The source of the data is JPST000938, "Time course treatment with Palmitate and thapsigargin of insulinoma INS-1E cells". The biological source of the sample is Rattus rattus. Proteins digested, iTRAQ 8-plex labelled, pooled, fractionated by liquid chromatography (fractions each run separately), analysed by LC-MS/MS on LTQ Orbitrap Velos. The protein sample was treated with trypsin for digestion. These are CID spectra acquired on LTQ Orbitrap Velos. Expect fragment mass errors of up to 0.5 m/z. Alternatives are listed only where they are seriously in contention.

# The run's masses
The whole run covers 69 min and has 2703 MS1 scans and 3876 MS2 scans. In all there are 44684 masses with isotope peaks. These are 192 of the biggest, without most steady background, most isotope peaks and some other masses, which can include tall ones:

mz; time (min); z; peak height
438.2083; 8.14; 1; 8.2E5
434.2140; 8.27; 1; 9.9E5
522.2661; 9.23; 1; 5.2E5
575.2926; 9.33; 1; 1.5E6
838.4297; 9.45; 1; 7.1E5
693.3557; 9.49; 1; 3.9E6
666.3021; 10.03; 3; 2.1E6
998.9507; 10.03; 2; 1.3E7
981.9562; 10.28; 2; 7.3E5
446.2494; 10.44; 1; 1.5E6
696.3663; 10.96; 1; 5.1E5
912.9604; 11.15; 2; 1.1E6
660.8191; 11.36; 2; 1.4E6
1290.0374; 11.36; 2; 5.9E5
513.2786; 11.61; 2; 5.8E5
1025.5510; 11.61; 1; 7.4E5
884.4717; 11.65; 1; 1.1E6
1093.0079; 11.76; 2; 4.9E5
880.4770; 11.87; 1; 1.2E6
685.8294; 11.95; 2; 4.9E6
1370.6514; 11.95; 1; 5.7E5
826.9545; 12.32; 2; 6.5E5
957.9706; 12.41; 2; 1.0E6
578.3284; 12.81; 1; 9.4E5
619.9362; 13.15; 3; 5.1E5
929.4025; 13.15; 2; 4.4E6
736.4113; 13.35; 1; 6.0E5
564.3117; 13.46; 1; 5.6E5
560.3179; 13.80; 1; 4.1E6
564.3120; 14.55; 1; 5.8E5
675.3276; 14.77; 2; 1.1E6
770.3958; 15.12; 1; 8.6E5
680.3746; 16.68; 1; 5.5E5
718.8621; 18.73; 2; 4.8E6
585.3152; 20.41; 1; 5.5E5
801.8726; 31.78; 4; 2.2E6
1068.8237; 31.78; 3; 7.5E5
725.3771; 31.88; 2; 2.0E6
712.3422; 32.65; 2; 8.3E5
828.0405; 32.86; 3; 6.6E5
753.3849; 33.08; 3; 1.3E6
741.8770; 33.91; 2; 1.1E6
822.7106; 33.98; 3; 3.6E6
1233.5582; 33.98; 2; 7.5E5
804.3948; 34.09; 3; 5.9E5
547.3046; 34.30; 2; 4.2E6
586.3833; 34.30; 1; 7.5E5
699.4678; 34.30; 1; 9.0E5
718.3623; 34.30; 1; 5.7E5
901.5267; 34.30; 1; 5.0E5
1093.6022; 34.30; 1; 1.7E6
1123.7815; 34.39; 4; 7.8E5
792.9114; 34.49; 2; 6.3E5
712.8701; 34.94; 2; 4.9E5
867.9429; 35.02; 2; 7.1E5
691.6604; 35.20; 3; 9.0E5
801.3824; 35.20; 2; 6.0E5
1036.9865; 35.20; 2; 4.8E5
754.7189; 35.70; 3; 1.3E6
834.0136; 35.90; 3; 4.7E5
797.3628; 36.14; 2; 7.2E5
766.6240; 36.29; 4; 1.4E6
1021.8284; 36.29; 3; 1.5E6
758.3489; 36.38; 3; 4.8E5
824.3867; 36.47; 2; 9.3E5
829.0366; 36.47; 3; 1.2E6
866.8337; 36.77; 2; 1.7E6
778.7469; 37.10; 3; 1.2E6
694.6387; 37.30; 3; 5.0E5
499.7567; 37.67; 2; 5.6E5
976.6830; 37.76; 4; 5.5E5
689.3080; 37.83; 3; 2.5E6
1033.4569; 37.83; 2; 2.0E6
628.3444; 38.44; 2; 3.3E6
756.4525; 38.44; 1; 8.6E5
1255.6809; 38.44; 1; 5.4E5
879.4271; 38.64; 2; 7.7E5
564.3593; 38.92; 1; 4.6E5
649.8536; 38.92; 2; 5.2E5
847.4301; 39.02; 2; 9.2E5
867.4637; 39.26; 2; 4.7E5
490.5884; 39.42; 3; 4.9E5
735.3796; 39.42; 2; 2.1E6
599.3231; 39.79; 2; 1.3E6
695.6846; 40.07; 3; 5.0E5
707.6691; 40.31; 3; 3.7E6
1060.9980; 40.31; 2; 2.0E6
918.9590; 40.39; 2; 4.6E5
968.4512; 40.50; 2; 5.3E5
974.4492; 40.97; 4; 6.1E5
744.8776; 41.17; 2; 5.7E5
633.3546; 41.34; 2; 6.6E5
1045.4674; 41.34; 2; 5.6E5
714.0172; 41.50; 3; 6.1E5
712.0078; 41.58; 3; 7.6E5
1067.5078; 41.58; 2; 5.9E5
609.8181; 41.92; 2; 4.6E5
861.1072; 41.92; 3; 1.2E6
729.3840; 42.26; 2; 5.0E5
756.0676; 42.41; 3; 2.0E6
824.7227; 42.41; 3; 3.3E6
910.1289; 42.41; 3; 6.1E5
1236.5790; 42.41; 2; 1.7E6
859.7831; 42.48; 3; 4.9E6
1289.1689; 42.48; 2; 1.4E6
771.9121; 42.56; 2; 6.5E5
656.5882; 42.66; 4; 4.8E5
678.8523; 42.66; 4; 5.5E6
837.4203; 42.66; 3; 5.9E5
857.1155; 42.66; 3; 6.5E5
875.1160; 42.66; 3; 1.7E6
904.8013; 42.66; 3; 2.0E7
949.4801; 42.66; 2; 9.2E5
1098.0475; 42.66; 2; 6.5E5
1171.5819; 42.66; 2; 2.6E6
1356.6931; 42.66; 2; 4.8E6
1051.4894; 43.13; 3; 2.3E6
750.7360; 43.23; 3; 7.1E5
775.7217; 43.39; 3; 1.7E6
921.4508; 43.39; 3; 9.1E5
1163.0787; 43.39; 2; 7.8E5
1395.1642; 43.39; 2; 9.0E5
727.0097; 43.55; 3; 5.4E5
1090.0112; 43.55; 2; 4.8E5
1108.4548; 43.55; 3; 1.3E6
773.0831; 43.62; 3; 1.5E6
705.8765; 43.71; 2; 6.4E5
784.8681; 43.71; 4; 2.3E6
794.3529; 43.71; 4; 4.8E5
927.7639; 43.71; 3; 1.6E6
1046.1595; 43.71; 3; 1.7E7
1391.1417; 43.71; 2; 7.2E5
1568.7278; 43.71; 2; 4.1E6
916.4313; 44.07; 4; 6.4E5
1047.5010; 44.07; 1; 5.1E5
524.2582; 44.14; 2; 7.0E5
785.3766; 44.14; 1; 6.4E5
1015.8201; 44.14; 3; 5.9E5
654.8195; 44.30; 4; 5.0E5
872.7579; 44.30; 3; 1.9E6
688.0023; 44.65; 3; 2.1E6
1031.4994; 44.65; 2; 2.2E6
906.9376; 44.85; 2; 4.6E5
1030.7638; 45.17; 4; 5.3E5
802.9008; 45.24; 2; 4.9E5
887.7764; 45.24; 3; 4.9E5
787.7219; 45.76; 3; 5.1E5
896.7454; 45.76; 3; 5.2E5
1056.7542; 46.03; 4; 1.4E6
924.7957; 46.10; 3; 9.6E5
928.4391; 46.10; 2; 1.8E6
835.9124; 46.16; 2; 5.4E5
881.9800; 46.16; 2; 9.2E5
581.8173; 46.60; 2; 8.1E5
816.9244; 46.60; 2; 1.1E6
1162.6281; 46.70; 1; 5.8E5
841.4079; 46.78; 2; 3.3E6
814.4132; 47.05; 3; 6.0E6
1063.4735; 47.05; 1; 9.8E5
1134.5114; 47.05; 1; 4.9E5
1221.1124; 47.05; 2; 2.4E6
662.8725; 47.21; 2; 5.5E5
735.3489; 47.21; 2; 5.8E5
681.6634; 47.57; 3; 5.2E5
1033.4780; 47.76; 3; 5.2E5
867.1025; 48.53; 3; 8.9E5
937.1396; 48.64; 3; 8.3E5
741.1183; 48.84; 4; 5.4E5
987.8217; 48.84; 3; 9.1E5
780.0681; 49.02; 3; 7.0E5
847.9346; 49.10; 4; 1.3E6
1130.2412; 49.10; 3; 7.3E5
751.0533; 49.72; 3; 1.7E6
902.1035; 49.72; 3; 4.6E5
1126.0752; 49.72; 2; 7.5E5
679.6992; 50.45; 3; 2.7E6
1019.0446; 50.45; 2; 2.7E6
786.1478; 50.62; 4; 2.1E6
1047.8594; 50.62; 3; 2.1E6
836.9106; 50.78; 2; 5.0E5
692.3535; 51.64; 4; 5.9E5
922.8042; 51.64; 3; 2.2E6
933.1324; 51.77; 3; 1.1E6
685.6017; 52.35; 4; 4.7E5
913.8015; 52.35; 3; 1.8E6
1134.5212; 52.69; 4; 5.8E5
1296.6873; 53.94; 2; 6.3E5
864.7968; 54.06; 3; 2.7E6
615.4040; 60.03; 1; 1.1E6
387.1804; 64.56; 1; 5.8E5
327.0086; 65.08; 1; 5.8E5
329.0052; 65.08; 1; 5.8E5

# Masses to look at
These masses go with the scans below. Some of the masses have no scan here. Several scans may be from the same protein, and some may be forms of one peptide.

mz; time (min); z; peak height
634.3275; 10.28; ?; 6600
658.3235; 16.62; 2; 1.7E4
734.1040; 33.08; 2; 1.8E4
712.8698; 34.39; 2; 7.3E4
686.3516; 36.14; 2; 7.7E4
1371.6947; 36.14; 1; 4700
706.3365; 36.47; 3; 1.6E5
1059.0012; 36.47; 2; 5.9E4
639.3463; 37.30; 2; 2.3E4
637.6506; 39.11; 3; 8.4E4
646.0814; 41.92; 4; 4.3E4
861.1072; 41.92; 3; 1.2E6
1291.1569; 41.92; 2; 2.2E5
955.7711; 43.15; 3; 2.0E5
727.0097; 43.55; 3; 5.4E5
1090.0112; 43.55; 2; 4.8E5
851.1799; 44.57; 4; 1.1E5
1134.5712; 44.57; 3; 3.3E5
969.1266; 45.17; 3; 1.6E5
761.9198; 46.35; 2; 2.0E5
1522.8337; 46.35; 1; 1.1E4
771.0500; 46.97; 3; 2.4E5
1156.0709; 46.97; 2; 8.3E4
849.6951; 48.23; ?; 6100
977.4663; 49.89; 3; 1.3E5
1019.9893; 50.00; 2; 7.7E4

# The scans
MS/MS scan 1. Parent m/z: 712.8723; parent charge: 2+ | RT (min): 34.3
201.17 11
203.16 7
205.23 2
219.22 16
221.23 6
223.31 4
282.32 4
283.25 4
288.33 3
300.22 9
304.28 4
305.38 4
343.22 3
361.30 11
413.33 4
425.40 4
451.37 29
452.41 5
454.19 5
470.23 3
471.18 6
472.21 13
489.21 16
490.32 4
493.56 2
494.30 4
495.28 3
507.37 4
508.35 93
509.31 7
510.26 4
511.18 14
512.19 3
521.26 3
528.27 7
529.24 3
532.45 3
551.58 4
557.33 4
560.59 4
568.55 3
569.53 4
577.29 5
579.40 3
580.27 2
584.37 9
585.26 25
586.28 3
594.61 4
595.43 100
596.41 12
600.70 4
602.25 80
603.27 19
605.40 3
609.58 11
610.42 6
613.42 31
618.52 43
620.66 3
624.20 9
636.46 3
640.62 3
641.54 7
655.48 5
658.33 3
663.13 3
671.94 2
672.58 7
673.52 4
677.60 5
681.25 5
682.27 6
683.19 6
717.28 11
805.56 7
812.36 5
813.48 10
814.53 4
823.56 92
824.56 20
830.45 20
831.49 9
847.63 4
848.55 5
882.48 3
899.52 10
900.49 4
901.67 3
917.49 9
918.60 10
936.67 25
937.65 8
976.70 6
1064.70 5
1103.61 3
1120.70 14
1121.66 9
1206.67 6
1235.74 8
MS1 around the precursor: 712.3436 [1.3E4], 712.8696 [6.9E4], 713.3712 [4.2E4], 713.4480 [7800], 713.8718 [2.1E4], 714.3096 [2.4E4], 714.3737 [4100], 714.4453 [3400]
Ranked matches:
- [Acetyl]-M[Oxidation]NGQLDLSGK[iTRAQ8plex], probability 0.99
From: RCG52996, isoform CRA_a (Tfg, Q6AYR1, Rattus norvegicus)
Peaks accounted for: 304.28 is b2+, 343.22 is b3-H2O+, 361.30 is b3+, 451.37 is y1+, 452.41 is y1+ isotope, 471.18 is b4-H2O+, 472.21 is b4-NH3+, 489.21 is b4+, 508.35 is y2+, 509.31 is y2+ isotope, 584.37 is b5-H2O+, 585.26 is b5-NH3+, 586.28 is b5-NH3+ isotope, 595.43 is y3+, 596.41 is y3+ isotope, 602.25 is b5+, 603.27 is b5+ isotope, 609.58 is y9-H2O++, 618.52 is y9++, 717.28 is b6+, 805.56 is y5-H2O+, 812.36 is b7-H2O+, 813.48 is b7-NH3+, 814.53 is b7-NH3+ isotope, 823.56 is y5+, 824.56 is y5+ isotope, 830.45 is b7+, 831.49 is b7+ isotope, 899.52 is b8-H2O+, 917.49 is b8+, 918.60 is y6-H2O+, 936.67 is y6+, 937.65 is y6+ isotope, 1064.70 is y7+, 1103.61 is y8-H2O+, 1121.66 is y8+, 1235.74 is y9+

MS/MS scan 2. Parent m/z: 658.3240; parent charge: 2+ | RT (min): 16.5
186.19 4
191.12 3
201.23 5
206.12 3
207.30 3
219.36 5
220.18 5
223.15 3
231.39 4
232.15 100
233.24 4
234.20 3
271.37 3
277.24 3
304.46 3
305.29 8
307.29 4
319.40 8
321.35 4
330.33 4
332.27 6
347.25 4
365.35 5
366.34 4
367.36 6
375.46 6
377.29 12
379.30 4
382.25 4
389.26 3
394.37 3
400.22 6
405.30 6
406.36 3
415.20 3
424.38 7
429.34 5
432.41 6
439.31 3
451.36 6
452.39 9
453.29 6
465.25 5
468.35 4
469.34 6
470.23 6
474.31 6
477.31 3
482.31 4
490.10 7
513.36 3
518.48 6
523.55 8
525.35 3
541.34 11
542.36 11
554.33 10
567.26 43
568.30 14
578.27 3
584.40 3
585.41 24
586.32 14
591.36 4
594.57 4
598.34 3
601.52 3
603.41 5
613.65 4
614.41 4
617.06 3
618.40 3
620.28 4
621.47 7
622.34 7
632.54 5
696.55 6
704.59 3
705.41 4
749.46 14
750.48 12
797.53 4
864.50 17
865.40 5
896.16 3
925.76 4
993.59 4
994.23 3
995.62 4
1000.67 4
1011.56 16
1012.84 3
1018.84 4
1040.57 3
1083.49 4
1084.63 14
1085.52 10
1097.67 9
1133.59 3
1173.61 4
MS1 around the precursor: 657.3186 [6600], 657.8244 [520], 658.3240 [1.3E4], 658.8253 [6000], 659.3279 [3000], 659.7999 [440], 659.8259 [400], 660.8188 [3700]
Ranked matches:
- [iTRAQ8plex]-FDETTADGR, probability 0.95
From: Fatty acid-binding protein 5 (Fabp5, P55053, Rattus norvegicus)
Peaks accounted for: 232.15 is y2+, 347.25 is y3+, 424.38 is a1+, 452.39 is b1+, 567.26 is b2+, 568.30 is b2+ isotope, 603.41 is y6-NH3+, 749.46 is y7+, 797.53 is b4+, 864.50 is y8+, 865.40 is y8+ isotope, 1084.63 is b7+, 1085.52 is b7+ isotope

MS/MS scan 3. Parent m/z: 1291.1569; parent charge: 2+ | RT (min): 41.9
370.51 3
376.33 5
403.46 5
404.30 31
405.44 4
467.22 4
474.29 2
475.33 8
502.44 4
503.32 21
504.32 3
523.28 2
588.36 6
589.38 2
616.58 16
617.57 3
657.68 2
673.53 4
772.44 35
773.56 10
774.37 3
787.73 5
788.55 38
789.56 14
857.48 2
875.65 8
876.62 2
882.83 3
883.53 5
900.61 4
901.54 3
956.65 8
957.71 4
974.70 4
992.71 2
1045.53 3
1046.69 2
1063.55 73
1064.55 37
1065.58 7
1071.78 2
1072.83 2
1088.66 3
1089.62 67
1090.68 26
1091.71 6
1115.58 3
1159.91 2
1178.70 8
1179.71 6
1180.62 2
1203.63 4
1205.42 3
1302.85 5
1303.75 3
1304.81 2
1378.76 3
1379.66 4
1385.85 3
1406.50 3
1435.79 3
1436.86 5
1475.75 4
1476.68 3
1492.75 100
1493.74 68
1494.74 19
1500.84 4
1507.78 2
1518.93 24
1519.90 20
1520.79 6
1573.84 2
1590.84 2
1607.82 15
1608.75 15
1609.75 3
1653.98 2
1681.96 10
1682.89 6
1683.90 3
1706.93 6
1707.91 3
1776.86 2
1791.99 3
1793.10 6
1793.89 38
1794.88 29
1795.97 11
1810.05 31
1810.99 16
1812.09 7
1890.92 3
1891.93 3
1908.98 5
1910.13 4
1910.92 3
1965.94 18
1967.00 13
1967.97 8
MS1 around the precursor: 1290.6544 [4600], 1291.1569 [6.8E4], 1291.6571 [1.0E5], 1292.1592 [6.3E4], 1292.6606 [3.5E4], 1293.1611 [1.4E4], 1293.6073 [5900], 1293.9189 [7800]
Ranked matches:
- [iTRAQ8plex]-VVLGDSVDGGVTDYQPSGGADIR, probability 0.99
From: Guided entry of tail-anchored proteins factor CAMLG (Camlg, Q6DGG9, Rattus norvegicus)
Peaks accounted for: 376.33 is a1+, 404.30 is b1+, 405.44 is b1+ isotope, 474.29 is y4+, 475.33 is a2+, 503.32 is b2+, 504.32 is b2+ isotope, 588.36 is y6+, 589.38 is y6+ isotope, 616.58 is b3+, 617.57 is b3+ isotope, 673.53 is b4+, 772.44 is y8+, 773.56 is y8+ isotope, 788.55 is b5+, 789.56 is b5+ isotope, 857.48 is b6-H2O+, 875.65 is b6+, 876.62 is b6+ isotope, 883.53 is y9-NH3+, 900.61 is y9+, 956.65 is b7-H2O+, 957.71 is b7-H2O+ isotope, 974.70 is b7+, 1045.53 is y10-H2O+, 1046.69 is y10-H2O+ isotope, 1063.55 is y10+, 1064.55 is y10+ isotope, 1071.78 is b8-H2O+, 1089.62 is b8+, 1090.68 is b8+ isotope, 1178.70 is y11+, 1179.71 is y11+ isotope, 1203.63 is b10+, 1302.85 is b11+, 1303.75 is b11+ isotope, 1378.76 is y13+, 1385.85 is b12-H2O+, 1435.79 is y14+, 1475.75 is y15-NH3+, 1476.68 is y15-NH3+ isotope, 1492.75 is y15+, 1493.74 is y15+ isotope, 1500.84 is b13-H2O+, 1518.93 is b13+, 1519.90 is b13+ isotope, 1590.84 is y16-NH3+, 1607.82 is y16+, 1608.75 is y16+ isotope, 1653.98 is a14+, 1681.96 is b14+, 1682.89 is b14+ isotope, 1706.93 is y17+, 1707.91 is y17+ isotope, 1776.86 is y18-NH3+, 1791.99 is b15-H2O+, 1793.89 is y18+, 1794.88 is y18+ isotope, 1810.05 is b15+, 1810.99 is b15+ isotope, 1890.92 is y19-H2O+, 1908.98 is y19+, 1910.13 is y19+ isotope, 1965.94 is y20+, 1967.00 is y20+ isotope

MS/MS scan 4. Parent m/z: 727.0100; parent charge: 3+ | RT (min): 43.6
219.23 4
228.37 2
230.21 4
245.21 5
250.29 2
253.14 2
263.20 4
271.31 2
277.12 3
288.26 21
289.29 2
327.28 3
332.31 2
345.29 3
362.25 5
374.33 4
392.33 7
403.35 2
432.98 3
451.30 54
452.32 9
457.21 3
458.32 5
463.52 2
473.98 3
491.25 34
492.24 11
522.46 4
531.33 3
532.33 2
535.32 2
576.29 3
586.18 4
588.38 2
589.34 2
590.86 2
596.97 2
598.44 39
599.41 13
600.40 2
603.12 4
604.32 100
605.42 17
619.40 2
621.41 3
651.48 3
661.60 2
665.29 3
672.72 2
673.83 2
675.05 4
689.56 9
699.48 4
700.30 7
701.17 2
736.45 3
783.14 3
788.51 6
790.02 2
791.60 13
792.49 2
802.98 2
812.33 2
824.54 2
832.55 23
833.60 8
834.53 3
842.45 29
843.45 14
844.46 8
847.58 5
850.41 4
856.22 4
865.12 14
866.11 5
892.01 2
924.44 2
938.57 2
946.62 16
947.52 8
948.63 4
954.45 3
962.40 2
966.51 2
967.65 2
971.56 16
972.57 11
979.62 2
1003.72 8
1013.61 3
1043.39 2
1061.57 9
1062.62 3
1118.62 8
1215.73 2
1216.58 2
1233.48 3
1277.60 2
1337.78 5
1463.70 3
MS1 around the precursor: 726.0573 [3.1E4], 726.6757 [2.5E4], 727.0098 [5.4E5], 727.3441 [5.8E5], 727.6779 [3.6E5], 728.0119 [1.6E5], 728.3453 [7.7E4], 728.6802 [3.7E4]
Ranked matches:
- [iTRAQ8plex]-GEIIDNDM[Oxidation]EDEFYLR, probability 0.99
From: Beta-catenin-like protein 1 (Ctnnbl1, Q4V8K2, Rattus norvegicus)
Peaks accounted for: 288.26 is y2+, 362.25 is b1+, 451.30 is y3+, 452.32 is y3+ isotope, 491.25 is b2+, 492.24 is b2+ isotope, 598.44 is y4+, 599.41 is y4+ isotope, 604.32 is b3+, 605.42 is b3+ isotope, 689.56 is a4+, 699.48 is b4-H2O+, 788.51 is y12++, 791.60 is b11++, 824.54 is y6-H2O+, 832.55 is b5+, 833.60 is b5+ isotope, 842.45 is y6+, 843.45 is y6+ isotope, 865.12 is b12++, 946.62 is b6+ or b13++, 971.56 is y7+, 972.57 is y7+ isotope, 1061.57 is b7+, 1062.62 is b7+ isotope, 1118.62 is y8+, 1233.48 is y9+, 1337.78 is b9+

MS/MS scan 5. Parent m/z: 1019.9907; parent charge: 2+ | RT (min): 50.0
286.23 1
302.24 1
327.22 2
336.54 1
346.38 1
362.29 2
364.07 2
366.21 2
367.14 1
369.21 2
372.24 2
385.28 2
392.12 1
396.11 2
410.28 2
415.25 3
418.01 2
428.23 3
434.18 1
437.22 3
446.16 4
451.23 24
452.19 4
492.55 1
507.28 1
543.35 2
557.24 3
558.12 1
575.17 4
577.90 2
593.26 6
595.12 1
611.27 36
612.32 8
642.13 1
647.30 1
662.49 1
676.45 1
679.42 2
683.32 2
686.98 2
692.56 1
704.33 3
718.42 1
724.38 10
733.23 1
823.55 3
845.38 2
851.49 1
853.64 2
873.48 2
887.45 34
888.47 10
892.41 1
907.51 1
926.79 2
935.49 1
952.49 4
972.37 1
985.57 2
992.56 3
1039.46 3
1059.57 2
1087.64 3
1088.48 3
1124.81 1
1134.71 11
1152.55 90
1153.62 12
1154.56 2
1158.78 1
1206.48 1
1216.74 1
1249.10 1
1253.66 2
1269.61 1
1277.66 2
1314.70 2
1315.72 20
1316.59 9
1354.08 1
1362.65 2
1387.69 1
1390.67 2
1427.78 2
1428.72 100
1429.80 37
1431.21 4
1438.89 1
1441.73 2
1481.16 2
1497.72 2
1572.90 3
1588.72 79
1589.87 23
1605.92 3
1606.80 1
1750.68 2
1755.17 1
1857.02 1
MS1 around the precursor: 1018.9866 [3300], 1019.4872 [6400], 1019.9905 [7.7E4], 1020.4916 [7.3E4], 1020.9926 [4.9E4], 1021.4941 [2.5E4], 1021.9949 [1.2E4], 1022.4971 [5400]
Ranked matches:
- [iTRAQ8plex]-EGANFESIYIC[Carbamidomethyl]PSTF, probability 0.99
From: Protein deacetylase HDAC6 (Hdac6, A0A1L5YJQ7, Rattus norvegicus)
Peaks accounted for: 451.23 is y4+, 452.19 is y4+ isotope, 593.26 is y5-H2O+, 611.27 is y5+, 612.32 is y5+ isotope, 724.38 is y6+, 823.55 is b5+, 887.45 is y7+, 888.47 is y7+ isotope, 952.49 is b6+, 1039.46 is b7+, 1087.64 is y9+, 1134.71 is b8-H2O+, 1152.55 is b8+, 1153.62 is b8+ isotope, 1315.72 is b9+, 1316.59 is b9+ isotope, 1428.72 is b10+, 1429.80 is b10+ isotope, 1588.72 is b11+, 1589.87 is b11+ isotope

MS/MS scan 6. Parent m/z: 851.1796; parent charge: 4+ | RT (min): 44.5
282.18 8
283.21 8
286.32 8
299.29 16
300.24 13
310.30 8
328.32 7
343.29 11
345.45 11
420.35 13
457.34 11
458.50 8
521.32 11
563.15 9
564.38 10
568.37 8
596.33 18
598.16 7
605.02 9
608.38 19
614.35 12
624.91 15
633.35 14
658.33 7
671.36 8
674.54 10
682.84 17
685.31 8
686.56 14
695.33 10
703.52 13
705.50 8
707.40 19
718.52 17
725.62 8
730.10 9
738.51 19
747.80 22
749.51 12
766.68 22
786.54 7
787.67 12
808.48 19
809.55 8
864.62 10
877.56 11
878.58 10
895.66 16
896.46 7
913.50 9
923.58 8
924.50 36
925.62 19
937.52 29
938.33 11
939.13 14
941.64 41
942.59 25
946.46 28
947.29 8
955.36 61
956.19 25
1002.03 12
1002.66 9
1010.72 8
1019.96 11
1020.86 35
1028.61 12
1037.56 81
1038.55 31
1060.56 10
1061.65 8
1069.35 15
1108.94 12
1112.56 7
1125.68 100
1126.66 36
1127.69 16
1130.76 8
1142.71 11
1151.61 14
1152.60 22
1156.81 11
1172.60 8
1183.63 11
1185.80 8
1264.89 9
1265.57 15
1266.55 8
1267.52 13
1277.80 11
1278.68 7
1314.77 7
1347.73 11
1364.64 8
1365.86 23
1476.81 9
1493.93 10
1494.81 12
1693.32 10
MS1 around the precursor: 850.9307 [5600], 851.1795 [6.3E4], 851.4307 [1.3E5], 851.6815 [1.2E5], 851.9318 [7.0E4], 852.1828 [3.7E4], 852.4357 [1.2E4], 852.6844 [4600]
Ranked matches:
- [iTRAQ8plex]-DTSSNDINGGVEPTPSNVSTPSPSADLLGLR, probability 0.99
From: AP-2 complex subunit alpha (Ap2a1, A0A8I6A4J2, Rattus norvegicus)
Peaks accounted for: 286.32 is y5++, 328.32 is y3-NH3+, 420.35 is b1+, 521.32 is b2+, 608.38 is b3+, 686.56 is y6+, 695.33 is b4+, 923.58 is y9-H2O+, 924.50 is b6+, 925.62 is b6+ isotope, 941.64 is y9+, 942.59 is y9+ isotope, 955.36 is y19++, 1028.61 is y10+, 1037.56 is b7+, 1038.55 is b7+ isotope, 1069.35 is y21++, 1125.68 is y11+, 1126.66 is y11+ isotope, 1151.61 is b8+, 1265.57 is b10+, 1266.55 is b10+ isotope, 1347.73 is b11-NH3+, 1364.64 is b11+

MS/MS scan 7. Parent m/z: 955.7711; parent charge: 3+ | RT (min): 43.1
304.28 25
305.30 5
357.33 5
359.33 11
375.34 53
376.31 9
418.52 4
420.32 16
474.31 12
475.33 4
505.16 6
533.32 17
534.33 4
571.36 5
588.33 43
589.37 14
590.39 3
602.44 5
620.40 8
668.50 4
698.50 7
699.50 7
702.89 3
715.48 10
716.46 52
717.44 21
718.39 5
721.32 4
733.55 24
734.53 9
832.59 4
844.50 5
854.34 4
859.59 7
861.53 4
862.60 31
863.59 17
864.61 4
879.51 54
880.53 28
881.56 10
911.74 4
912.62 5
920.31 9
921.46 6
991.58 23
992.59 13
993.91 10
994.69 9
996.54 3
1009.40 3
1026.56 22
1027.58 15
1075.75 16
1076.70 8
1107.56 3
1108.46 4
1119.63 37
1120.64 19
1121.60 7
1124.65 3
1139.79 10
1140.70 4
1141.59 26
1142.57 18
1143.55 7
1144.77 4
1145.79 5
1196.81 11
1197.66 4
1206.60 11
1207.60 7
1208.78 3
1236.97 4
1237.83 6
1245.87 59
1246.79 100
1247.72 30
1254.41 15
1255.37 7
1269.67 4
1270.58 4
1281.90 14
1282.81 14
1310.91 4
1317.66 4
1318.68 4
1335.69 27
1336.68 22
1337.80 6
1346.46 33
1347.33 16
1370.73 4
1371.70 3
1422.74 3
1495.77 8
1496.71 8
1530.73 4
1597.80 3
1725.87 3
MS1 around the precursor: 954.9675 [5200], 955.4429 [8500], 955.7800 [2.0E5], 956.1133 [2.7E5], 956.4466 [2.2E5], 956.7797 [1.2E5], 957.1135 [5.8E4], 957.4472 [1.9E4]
Ranked matches:
- [iTRAQ8plex]-DLSIEEQSEC[Carbamidomethyl]TQDFYQNVAER, probability 0.90
From: RAB guanine nucleotide exchange factor 1 (Rabgef1, A0A8I6ABA8, Rattus norvegicus)
Peaks accounted for: 304.28 is y2+, 357.33 is y3-H2O+, 375.34 is y3+, 376.31 is y3+ isotope, 420.32 is b1+, 474.31 is y4+, 475.33 is y4+ isotope, 533.32 is b2+, 534.33 is b2+ isotope, 588.33 is y5+, 589.37 is y5+ isotope, 602.44 is b3-H2O+, 620.40 is b3+, 698.50 is y6-H2O+, 699.50 is y6-NH3+, 715.48 is b4-H2O+, 716.46 is y6+, 717.44 is y6+ isotope, 733.55 is b4+, 734.53 is b4+ isotope, 844.50 is b5-H2O+, 861.53 is y7-H2O+, 862.60 is b5+, 863.59 is b5+ isotope, 879.51 is y7+, 880.53 is y7+ isotope, 920.31 is b13++, 991.58 is b6+, 992.59 is b6+ isotope, 1026.56 is y8+, 1027.58 is y8+ isotope, 1075.75 is b15++, 1119.63 is b7+, 1120.64 is b7+ isotope, 1124.65 is y9-NH3+, 1139.79 is b16++, 1141.59 is y9+, 1142.57 is y9+ isotope, 1196.81 is b17++, 1206.60 is b8+, 1207.60 is b8+ isotope, 1245.87 is b18++, 1269.67 is y10+, 1281.90 is b19++, 1317.66 is b9-H2O+, 1318.68 is b9-NH3+, 1335.69 is b9+, 1336.68 is b9+ isotope, 1346.46 is b20++, 1370.73 is y11+, 1371.70 is y11+ isotope, 1495.77 is b10+, 1496.71 is b10+ isotope, 1530.73 is y12+

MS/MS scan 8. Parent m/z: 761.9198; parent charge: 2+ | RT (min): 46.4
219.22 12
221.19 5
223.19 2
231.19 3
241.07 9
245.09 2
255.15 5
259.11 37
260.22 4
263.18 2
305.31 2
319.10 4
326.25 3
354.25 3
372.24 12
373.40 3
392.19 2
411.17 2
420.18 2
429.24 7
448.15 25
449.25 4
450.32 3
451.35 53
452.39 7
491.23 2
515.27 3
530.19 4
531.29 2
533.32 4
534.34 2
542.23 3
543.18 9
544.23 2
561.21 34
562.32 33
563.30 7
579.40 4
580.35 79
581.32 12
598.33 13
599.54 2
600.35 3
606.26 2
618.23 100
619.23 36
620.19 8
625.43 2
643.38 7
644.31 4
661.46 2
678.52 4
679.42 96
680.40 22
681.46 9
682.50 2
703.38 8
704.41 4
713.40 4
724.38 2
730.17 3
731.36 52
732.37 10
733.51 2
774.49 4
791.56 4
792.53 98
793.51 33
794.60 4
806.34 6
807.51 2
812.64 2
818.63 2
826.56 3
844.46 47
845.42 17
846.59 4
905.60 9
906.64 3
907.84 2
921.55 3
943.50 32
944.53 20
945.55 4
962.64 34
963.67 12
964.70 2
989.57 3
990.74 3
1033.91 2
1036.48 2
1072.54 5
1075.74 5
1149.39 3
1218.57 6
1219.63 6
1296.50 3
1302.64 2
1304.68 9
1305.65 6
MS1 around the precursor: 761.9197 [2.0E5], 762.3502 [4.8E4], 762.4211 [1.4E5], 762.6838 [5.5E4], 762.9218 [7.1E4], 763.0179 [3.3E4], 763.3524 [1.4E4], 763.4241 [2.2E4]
Ranked matches:
- [Acetyl]-M[Oxidation]EEIGILVEK[iTRAQ8plex], probability 0.99
From: 26S proteasome regulatory subunit 6B (Psmc4, Q63570, Rattus norvegicus)
Peaks accounted for: 319.10 is b2+, 420.18 is a3+, 448.15 is b3+, 449.25 is b3+ isotope, 451.35 is y1+, 452.39 is y1+ isotope, 533.32 is a4+, 543.18 is b4-H2O+, 561.21 is b4+, 580.35 is y2+, 581.32 is y2+ isotope, 600.35 is b5-H2O+, 618.23 is b5+, 619.23 is b5+ isotope, 661.46 is y3-H2O+, 679.42 is y3+, 680.40 is y3+ isotope, 703.38 is a6+, 713.40 is b6-H2O+, 731.36 is b6+, 732.37 is b6+ isotope, 774.49 is y4-H2O+, 792.53 is y4+, 793.51 is y4+ isotope, 844.46 is b7+, 845.42 is b7+ isotope, 905.60 is y5+, 906.64 is y5+ isotope, 943.50 is b8+, 944.53 is b8+ isotope, 962.64 is y6+, 963.67 is y6+ isotope, 1072.54 is b9+, 1075.74 is y7+

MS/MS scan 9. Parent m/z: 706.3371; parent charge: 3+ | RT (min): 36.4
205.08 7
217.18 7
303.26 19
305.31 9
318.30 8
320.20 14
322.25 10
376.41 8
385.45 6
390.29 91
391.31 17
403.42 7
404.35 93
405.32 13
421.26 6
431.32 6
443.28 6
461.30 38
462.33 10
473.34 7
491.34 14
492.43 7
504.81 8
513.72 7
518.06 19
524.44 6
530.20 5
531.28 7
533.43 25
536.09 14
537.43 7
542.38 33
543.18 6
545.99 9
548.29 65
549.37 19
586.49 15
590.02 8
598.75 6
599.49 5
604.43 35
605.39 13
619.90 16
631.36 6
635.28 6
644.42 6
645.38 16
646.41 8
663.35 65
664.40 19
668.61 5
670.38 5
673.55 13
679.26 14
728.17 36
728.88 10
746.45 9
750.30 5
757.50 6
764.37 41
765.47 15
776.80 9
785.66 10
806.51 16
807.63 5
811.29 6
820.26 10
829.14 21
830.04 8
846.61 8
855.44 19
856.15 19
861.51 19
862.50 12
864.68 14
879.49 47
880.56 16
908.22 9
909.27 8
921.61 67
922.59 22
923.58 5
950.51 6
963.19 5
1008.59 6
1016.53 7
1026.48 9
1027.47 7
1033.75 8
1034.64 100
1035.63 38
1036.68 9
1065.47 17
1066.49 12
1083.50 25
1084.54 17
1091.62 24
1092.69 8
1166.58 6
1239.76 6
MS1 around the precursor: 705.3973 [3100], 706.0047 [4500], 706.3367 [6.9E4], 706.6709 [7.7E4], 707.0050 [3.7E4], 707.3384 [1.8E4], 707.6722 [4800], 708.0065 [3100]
Ranked matches:
- [iTRAQ8plex]-VSISDDIGM[Oxidation]DTDSASQR, probability 0.99
From: Mediator of RNA polymerase II transcription subunit 13 (Med13, F1LXU0, Rattus norvegicus)
Peaks accounted for: 303.26 is y2+, 376.41 is a1+, 390.29 is y3+, 391.31 is y3+ isotope, 404.35 is b1+, 405.32 is b1+ isotope, 443.28 is y4-H2O+, 461.30 is y4+, 462.33 is y4+ isotope, 473.34 is b2-H2O+, 491.34 is b2+, 504.81 is y9-H2O++, 513.72 is y9++, 531.28 is y5-NH3+, 533.43 is y10-H2O++, 537.43 is b8-H2O++, 542.38 is y10++, 548.29 is y5+, 549.37 is y5+ isotope, 586.49 is b3-H2O+, 598.75 is y11++, 604.43 is b3+, 605.39 is b3+ isotope, 619.90 is b9++, 645.38 is y6-H2O+, 663.35 is y6+, 664.40 is y6+ isotope, 673.55 is b4-H2O+, 728.17 is b11++, 746.45 is y7-H2O+, 757.50 is y14++, 764.37 is y7+, 765.47 is y7+ isotope, 785.66 is b12++, 806.51 is b5+, 807.63 is b5+ isotope, 829.14 is b13++, 855.44 is b14-H2O++, 864.68 is b14++, 879.49 is y8+, 880.56 is y8+ isotope, 908.22 is b15++, 921.61 is b6+, 922.59 is b6+ isotope, 1016.53 is b7-H2O+, 1026.48 is y9+, 1027.47 is y9+ isotope, 1034.64 is b7+, 1035.63 is b7+ isotope, 1065.47 is y10-H2O+, 1066.49 is y10-H2O+ isotope, 1083.50 is y10+, 1084.54 is y10+ isotope, 1091.62 is b8+, 1092.69 is b8+ isotope

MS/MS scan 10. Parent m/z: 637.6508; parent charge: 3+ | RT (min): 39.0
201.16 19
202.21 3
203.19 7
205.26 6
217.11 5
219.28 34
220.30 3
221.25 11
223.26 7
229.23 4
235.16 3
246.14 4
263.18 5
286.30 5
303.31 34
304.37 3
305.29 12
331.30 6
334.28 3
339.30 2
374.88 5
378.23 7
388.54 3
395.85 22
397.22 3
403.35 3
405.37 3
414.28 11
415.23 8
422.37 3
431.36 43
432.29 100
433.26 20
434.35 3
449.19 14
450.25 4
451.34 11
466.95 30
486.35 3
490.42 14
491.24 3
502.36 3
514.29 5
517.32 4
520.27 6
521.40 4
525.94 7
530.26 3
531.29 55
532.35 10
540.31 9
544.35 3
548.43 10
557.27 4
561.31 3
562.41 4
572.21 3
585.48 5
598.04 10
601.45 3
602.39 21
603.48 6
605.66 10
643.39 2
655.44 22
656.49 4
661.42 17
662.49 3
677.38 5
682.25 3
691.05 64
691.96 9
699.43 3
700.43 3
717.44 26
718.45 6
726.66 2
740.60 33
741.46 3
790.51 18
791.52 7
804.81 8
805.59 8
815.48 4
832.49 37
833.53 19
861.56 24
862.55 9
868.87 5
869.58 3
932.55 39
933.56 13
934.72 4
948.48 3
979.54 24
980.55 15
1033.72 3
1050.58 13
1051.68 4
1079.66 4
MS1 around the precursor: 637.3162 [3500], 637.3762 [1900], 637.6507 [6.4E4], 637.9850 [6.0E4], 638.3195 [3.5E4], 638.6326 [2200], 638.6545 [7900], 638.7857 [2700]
Ranked matches: not identified

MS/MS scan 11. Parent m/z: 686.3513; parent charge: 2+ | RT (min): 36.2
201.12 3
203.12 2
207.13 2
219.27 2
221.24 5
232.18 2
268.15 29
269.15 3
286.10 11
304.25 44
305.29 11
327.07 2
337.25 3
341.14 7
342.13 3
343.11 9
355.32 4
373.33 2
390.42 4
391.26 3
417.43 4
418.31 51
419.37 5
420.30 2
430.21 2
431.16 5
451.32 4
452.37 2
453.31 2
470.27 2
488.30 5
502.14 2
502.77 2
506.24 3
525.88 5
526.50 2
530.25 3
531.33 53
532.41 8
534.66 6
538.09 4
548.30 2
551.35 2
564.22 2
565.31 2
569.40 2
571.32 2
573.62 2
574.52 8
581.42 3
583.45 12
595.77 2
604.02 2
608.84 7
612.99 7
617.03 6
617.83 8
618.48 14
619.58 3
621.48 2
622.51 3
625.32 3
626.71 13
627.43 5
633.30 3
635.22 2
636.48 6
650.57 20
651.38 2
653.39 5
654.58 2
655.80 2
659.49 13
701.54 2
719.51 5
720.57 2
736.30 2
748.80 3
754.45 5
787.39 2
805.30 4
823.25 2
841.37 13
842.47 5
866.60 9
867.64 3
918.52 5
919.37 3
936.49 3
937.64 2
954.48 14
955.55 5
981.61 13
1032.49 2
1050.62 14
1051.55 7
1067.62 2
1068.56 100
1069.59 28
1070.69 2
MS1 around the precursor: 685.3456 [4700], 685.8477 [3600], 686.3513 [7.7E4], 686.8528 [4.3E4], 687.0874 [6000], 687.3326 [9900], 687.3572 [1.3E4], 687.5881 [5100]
Ranked matches:
- [iTRAQ8plex]-ILSTM[Oxidation]DSPST, probability 0.99
From: Acetyl-CoA carboxylase 1 (Acaca, P11497, Rattus norvegicus)
Peaks accounted for: 207.13 is y2+, 304.25 is y3+, 373.33 is y4-H2O+, 390.42 is a1+, 391.26 is y4+, 418.31 is b1+, 419.37 is b1+ isotope, 488.30 is y5-H2O+, 506.24 is y5+, 531.33 is b2+, 532.41 is b2+ isotope, 618.48 is b3+, 619.58 is b3+ isotope, 635.22 is y6-H2O+, 653.39 is y6+, 654.58 is y6+ isotope, 701.54 is b4-H2O+, 719.51 is b4+, 720.57 is b4+ isotope, 754.45 is y7+, 841.37 is y8+, 842.47 is y8+ isotope, 866.60 is b5+, 867.64 is b5+ isotope, 936.49 is y9-H2O+, 937.64 is y9-H2O+ isotope, 954.48 is y9+, 955.55 is y9+ isotope, 981.61 is b6+, 1050.62 is b7-H2O+, 1051.55 is b7-H2O+ isotope, 1068.56 is b7+, 1069.59 is b7+ isotope

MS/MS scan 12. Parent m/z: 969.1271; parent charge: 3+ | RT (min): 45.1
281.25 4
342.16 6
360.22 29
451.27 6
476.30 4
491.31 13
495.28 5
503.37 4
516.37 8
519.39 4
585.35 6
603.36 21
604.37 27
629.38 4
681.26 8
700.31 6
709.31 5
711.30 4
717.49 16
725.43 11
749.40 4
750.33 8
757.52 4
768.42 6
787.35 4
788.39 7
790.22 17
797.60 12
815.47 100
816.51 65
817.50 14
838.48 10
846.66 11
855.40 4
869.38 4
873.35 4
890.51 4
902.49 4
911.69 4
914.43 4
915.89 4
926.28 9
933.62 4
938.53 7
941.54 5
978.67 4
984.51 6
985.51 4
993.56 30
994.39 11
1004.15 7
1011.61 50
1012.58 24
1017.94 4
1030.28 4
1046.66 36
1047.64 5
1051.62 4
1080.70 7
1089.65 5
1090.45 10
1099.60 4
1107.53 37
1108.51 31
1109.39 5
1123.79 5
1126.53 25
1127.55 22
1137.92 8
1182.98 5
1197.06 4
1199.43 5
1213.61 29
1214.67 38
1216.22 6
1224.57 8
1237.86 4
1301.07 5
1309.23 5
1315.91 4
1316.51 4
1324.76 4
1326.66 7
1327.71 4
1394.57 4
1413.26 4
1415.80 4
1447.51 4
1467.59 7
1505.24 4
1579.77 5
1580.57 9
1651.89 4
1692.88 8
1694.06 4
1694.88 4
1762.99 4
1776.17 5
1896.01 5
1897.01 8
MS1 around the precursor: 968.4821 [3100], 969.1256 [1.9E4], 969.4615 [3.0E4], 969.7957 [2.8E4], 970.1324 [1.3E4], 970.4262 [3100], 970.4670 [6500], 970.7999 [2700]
Ranked matches:
- [iTRAQ8plex]-TC[Carbamidomethyl]DSPQNPM[Oxidation]DLISDPVPDSPFPR, probability 0.99
From: Ubiquitin carboxyl-terminal hydrolase 10 (Usp10, Q3KR59, Rattus norvegicus)
Peaks accounted for: 516.37 is y4+, 585.35 is y5-H2O+, 603.36 is y5+, 681.26 is b3+, 700.31 is y6-H2O+, 750.33 is b4-H2O+, 768.42 is b4+, 790.22 is b11++, 815.47 is y7+, 816.51 is y7+ isotope, 890.51 is b13++, 914.43 is y8+, 993.56 is b6+ or y9-H2O+, 1011.61 is y9+, 1012.58 is y9+ isotope, 1090.45 is b7-NH3+, 1107.53 is b7+, 1108.51 is b7+ isotope, 1126.53 is y10+, 1127.55 is y10+ isotope, 1213.61 is y11+, 1326.66 is y12+, 1327.71 is y12+ isotope, 1579.77 is b11+, 1692.88 is b12+, 1694.06 is b12+ isotope

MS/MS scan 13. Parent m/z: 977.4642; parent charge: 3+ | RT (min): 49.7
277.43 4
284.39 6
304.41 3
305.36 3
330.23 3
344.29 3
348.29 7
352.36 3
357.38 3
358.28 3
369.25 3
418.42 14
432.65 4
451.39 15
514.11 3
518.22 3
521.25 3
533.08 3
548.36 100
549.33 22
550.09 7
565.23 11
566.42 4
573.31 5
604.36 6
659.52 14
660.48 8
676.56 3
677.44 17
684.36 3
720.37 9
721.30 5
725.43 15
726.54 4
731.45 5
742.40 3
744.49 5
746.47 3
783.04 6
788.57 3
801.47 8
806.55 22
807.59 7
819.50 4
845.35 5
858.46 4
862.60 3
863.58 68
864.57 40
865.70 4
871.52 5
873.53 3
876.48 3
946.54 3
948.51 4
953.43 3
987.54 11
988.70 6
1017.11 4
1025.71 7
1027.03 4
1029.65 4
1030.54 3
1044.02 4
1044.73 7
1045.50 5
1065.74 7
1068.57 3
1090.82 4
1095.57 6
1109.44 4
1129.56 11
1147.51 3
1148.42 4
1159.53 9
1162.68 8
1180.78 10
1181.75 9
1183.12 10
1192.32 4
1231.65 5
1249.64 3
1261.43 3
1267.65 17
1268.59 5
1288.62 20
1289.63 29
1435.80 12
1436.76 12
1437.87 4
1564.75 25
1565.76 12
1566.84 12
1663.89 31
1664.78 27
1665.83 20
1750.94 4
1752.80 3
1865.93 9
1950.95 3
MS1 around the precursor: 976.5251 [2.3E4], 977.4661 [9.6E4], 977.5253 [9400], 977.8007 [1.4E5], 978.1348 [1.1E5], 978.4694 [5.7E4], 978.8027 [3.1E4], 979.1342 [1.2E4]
Ranked matches:
- [iTRAQ8plex]-LFC[Carbamidomethyl]DFGDEFEVSDTTGEEPK[iTRAQ8plex], probability 0.99
From: Ubiquitin-like modifier activating enzyme 6 (Uba6, A0ABK0LTY5, Rattus norvegicus)
Peaks accounted for: 418.42 is b1+, 451.39 is y1+, 548.36 is y2+, 549.33 is y2+ isotope, 659.52 is y3-H2O+, 677.44 is y3+, 725.43 is b3+, 726.54 is b3+ isotope, 783.04 is b10++, 788.57 is y4-H2O+, 806.55 is y4+, 807.59 is y4+ isotope, 863.58 is y5+, 864.57 is y5+ isotope, 946.54 is y6-H2O+, 987.54 is b5+, 988.70 is b5+ isotope, 1065.74 is y7+, 1159.53 is b7+, 1162.68 is y8-H2O+, 1180.78 is y8+, 1181.75 is y8+ isotope, 1183.12 is b18-H2O++, 1231.65 is b19-H2O++, 1249.64 is y9-H2O+, 1267.65 is y9+, 1268.59 is y9+ isotope, 1288.62 is b8+, 1435.80 is b9+, 1436.76 is b9+ isotope, 1564.75 is b10+, 1565.76 is b10+ isotope, 1663.89 is b11+, 1664.78 is b11+ isotope, 1750.94 is b12+, 1865.93 is b13+

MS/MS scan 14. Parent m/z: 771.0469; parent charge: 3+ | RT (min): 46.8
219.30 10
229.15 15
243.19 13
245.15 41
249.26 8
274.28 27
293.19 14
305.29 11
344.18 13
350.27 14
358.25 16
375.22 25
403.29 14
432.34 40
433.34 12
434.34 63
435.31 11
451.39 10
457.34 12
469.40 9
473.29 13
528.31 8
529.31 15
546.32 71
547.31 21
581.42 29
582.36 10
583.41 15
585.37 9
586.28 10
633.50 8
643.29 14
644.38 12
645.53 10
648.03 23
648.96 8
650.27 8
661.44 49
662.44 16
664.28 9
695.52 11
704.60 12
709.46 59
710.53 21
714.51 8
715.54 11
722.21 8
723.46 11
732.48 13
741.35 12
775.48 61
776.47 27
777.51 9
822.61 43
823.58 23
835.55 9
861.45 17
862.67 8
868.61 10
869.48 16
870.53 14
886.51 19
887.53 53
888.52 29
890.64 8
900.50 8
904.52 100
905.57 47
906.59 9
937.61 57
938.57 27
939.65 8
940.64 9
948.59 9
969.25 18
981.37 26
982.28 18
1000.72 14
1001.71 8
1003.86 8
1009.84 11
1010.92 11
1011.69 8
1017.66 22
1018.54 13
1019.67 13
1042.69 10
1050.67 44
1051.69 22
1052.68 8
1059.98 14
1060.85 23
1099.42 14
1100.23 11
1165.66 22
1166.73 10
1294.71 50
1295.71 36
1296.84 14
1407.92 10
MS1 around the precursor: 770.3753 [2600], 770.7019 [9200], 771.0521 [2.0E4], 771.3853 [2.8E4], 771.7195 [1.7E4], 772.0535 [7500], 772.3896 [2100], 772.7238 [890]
Ranked matches:
- [iTRAQ8plex]-EFQLDLDEIENDNGTVR, probability 0.99
From: Cytoskeleton-associated protein 5 (Ckap5, A0A8I6ALB1, Rattus norvegicus)
Peaks accounted for: 274.28 is y2+, 358.25 is y3-NH3+, 375.22 is y3+, 432.34 is y4+, 433.34 is y4+ isotope, 434.34 is b1+, 435.31 is b1+ isotope, 528.31 is y5-H2O+, 546.32 is y5+, 547.31 is y5+ isotope, 581.42 is b2+, 582.36 is b2+ isotope, 648.03 is b8++, 661.44 is y6+, 662.44 is y6+ isotope, 704.60 is b9++, 709.46 is b3+, 710.53 is b3+ isotope, 775.48 is y7+, 776.47 is y7+ isotope, 822.61 is b4+, 823.58 is b4+ isotope, 904.52 is y8+, 905.57 is y8+ isotope, 937.61 is b5+, 938.57 is b5+ isotope, 940.64 is b13++, 969.25 is b14++, 1017.66 is y9+, 1018.54 is y9+ isotope, 1019.67 is b15++, 1050.67 is b6+, 1051.69 is b6+ isotope, 1165.66 is b7+, 1166.73 is b7+ isotope, 1294.71 is b8+, 1295.71 is b8+ isotope

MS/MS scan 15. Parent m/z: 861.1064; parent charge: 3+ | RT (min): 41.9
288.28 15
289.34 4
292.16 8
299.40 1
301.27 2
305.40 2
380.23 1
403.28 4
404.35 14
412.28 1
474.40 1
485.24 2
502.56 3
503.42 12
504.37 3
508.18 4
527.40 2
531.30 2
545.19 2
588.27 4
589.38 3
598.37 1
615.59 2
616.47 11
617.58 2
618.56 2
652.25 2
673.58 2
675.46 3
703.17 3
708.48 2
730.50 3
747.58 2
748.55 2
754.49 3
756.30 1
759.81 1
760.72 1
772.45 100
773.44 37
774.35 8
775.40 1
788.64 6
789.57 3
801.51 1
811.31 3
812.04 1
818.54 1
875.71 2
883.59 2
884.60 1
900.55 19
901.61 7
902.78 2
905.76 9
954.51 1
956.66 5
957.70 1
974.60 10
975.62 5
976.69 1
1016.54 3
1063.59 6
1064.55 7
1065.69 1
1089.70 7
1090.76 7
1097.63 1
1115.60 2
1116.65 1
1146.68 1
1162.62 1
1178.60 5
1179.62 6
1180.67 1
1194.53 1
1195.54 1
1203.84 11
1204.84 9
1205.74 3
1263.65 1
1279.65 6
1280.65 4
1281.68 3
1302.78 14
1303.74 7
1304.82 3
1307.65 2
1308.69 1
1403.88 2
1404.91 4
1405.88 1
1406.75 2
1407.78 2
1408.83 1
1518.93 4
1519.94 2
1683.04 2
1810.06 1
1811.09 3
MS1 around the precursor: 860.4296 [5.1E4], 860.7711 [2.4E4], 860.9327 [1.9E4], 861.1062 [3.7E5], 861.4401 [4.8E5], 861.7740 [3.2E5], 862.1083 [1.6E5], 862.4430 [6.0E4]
Same neutral mass as scan 3, at another charge and at about the same time. Recurring here: scan 3's b10+, b11+, b13+, y6+, y8+, y9+, y10+ and y11+.
Ranked matches:
- [iTRAQ8plex]-VVLGDSVDGGVTDYQPSGGADIR, probability 0.99
From: Guided entry of tail-anchored proteins factor CAMLG (Camlg, Q6DGG9, Rattus norvegicus)
Peaks accounted for: 288.28 is y2+, 403.28 is y3+, 404.35 is b1+, 503.42 is b2+, 504.37 is b2+ isotope, 588.27 is y6+, 616.47 is b3+, 617.58 is b3+ isotope, 673.58 is b4+, 675.46 is y7+, 754.49 is y8-H2O+, 772.45 is y8+, 773.44 is y8+ isotope, 788.64 is b5+, 789.57 is b5+ isotope, 900.55 is y9+, 901.61 is y9+ isotope, 905.76 is b15++, 956.66 is b7-H2O+, 957.70 is b7-H2O+ isotope, 974.60 is b7+, 975.62 is b7+ isotope, 1063.59 is y10+, 1089.70 is b8+, 1178.60 is y11+, 1203.84 is b10+, 1204.84 is b10+ isotope, 1279.65 is y12+, 1280.65 is y12+ isotope, 1302.78 is b11+, 1303.74 is b11+ isotope, 1403.88 is b12+, 1518.93 is b13+, 1519.94 is b13+ isotope

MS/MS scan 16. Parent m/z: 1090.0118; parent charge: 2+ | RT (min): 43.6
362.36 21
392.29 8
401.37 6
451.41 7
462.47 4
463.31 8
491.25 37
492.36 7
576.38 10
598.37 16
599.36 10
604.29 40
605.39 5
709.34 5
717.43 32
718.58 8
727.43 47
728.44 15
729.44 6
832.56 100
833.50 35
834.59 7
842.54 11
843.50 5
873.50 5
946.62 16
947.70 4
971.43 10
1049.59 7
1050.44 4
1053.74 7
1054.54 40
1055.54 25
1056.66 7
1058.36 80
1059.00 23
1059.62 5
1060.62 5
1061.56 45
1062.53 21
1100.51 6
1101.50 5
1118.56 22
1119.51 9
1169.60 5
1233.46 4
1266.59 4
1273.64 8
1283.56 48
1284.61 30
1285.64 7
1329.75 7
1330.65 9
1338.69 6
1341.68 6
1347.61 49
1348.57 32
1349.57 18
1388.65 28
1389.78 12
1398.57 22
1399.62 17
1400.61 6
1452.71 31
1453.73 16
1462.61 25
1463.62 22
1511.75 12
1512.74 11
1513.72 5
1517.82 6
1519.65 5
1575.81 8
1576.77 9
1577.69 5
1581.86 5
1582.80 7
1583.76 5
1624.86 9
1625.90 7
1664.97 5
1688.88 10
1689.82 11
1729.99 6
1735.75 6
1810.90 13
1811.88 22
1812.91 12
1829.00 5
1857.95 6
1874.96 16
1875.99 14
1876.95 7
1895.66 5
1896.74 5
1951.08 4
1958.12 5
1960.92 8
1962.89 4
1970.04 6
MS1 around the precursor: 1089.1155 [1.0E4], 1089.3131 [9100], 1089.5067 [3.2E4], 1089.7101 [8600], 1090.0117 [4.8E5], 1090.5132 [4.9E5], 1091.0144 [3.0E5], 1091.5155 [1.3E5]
The same neutral mass as scan 4, at another charge and at about the same time. Shared peaks include that scan's b5+, b7+, y3+, y4+, y6+, y7+, y8+ and y9+.
Ranked matches:
- [iTRAQ8plex]-GEIIDNDM[Oxidation]EDEFYLR, probability 0.99
From: Beta-catenin-like protein 1 (Ctnnbl1, Q4V8K2, Rattus norvegicus)
Peaks accounted for: 362.36 is b1+, 451.41 is y3+, 463.31 is a2+, 491.25 is b2+, 492.36 is b2+ isotope, 576.38 is a3+, 598.37 is y4+, 604.29 is b3+, 605.39 is b3+ isotope, 709.34 is y5-H2O+, 717.43 is b4+, 718.58 is b4+ isotope, 727.43 is y5+, 728.44 is y5+ isotope, 832.56 is b5+, 833.50 is b5+ isotope, 842.54 is y6+, 843.50 is y6+ isotope, 946.62 is b6+, 947.70 is b6+ isotope, 971.43 is y7+, 1061.56 is b7+, 1062.53 is b7+ isotope, 1100.51 is y8-H2O+, 1118.56 is y8+, 1119.51 is y8+ isotope, 1233.46 is y9+, 1330.65 is y10-NH3+, 1347.61 is y10+, 1348.57 is y10+ isotope, 1452.71 is b10+, 1453.73 is b10+ isotope, 1462.61 is y11+, 1463.62 is y11+ isotope, 1575.81 is y12+, 1576.77 is y12+ isotope, 1581.86 is b11+, 1688.88 is y13+, 1689.82 is y13+ isotope

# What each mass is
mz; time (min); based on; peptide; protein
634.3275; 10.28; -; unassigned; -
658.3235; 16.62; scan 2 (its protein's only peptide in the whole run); [iTRAQ8plex]-FDETTADGR; Fabp5 (rests on one peptide)
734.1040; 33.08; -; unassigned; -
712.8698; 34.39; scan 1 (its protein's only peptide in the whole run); [Acetyl]-M[Oxidation]NGQLDLSGK[iTRAQ8plex]; Tfg (rests on one peptide)
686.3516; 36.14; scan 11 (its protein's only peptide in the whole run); [iTRAQ8plex]-ILSTM[Oxidation]DSPST; Acaca (rests on one peptide)
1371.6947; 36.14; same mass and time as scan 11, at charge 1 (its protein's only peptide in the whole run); [iTRAQ8plex]-ILSTM[Oxidation]DSPST; Acaca (rests on one peptide)
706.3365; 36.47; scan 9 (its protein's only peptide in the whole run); [iTRAQ8plex]-VSISDDIGM[Oxidation]DTDSASQR; Med13 (rests on one peptide)
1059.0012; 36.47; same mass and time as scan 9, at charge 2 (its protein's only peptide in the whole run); [iTRAQ8plex]-VSISDDIGM[Oxidation]DTDSASQR; Med13 (rests on one peptide)
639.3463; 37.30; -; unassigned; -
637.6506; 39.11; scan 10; unassigned; -
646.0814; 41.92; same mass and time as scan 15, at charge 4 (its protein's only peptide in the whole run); [iTRAQ8plex]-VVLGDSVDGGVTDYQPSGGADIR; Camlg (rests on one peptide)
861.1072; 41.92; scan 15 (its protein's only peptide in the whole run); [iTRAQ8plex]-VVLGDSVDGGVTDYQPSGGADIR; Camlg (rests on one peptide)
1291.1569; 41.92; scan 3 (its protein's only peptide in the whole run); [iTRAQ8plex]-VVLGDSVDGGVTDYQPSGGADIR; Camlg (rests on one peptide)
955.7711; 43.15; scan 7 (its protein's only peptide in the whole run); [iTRAQ8plex]-DLSIEEQSEC[Carbamidomethyl]TQDFYQNVAER; Rabgef1 (rests on one peptide)
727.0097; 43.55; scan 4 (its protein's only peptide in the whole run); [iTRAQ8plex]-GEIIDNDM[Oxidation]EDEFYLR; Ctnnbl1 (rests on one peptide)
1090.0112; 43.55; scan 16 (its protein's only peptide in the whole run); [iTRAQ8plex]-GEIIDNDM[Oxidation]EDEFYLR; Ctnnbl1 (rests on one peptide)
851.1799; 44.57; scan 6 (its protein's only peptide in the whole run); [iTRAQ8plex]-DTSSNDINGGVEPTPSNVSTPSPSADLLGLR; Ap2a1 (rests on one peptide)
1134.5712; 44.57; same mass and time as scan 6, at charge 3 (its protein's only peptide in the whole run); [iTRAQ8plex]-DTSSNDINGGVEPTPSNVSTPSPSADLLGLR; Ap2a1 (rests on one peptide)
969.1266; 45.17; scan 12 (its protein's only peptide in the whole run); [iTRAQ8plex]-TC[Carbamidomethyl]DSPQNPM[Oxidation]DLISDPVPDSPFPR; Usp10 (rests on one peptide)
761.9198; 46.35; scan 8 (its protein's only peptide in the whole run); [Acetyl]-M[Oxidation]EEIGILVEK[iTRAQ8plex]; Psmc4 (rests on one peptide)
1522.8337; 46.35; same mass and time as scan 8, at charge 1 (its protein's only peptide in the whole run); [Acetyl]-M[Oxidation]EEIGILVEK[iTRAQ8plex]; Psmc4 (rests on one peptide)
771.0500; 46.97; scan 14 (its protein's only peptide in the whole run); [iTRAQ8plex]-EFQLDLDEIENDNGTVR; Ckap5 (rests on one peptide)
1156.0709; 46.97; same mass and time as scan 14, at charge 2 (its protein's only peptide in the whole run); [iTRAQ8plex]-EFQLDLDEIENDNGTVR; Ckap5 (rests on one peptide)
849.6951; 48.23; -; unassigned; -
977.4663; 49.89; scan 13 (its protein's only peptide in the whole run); [iTRAQ8plex]-LFC[Carbamidomethyl]DFGDEFEVSDTTGEEPK[iTRAQ8plex]; Uba6 (rests on one peptide)
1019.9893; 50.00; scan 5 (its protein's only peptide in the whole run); [iTRAQ8plex]-EGANFESIYIC[Carbamidomethyl]PSTF; Hdac6 (rests on one peptide)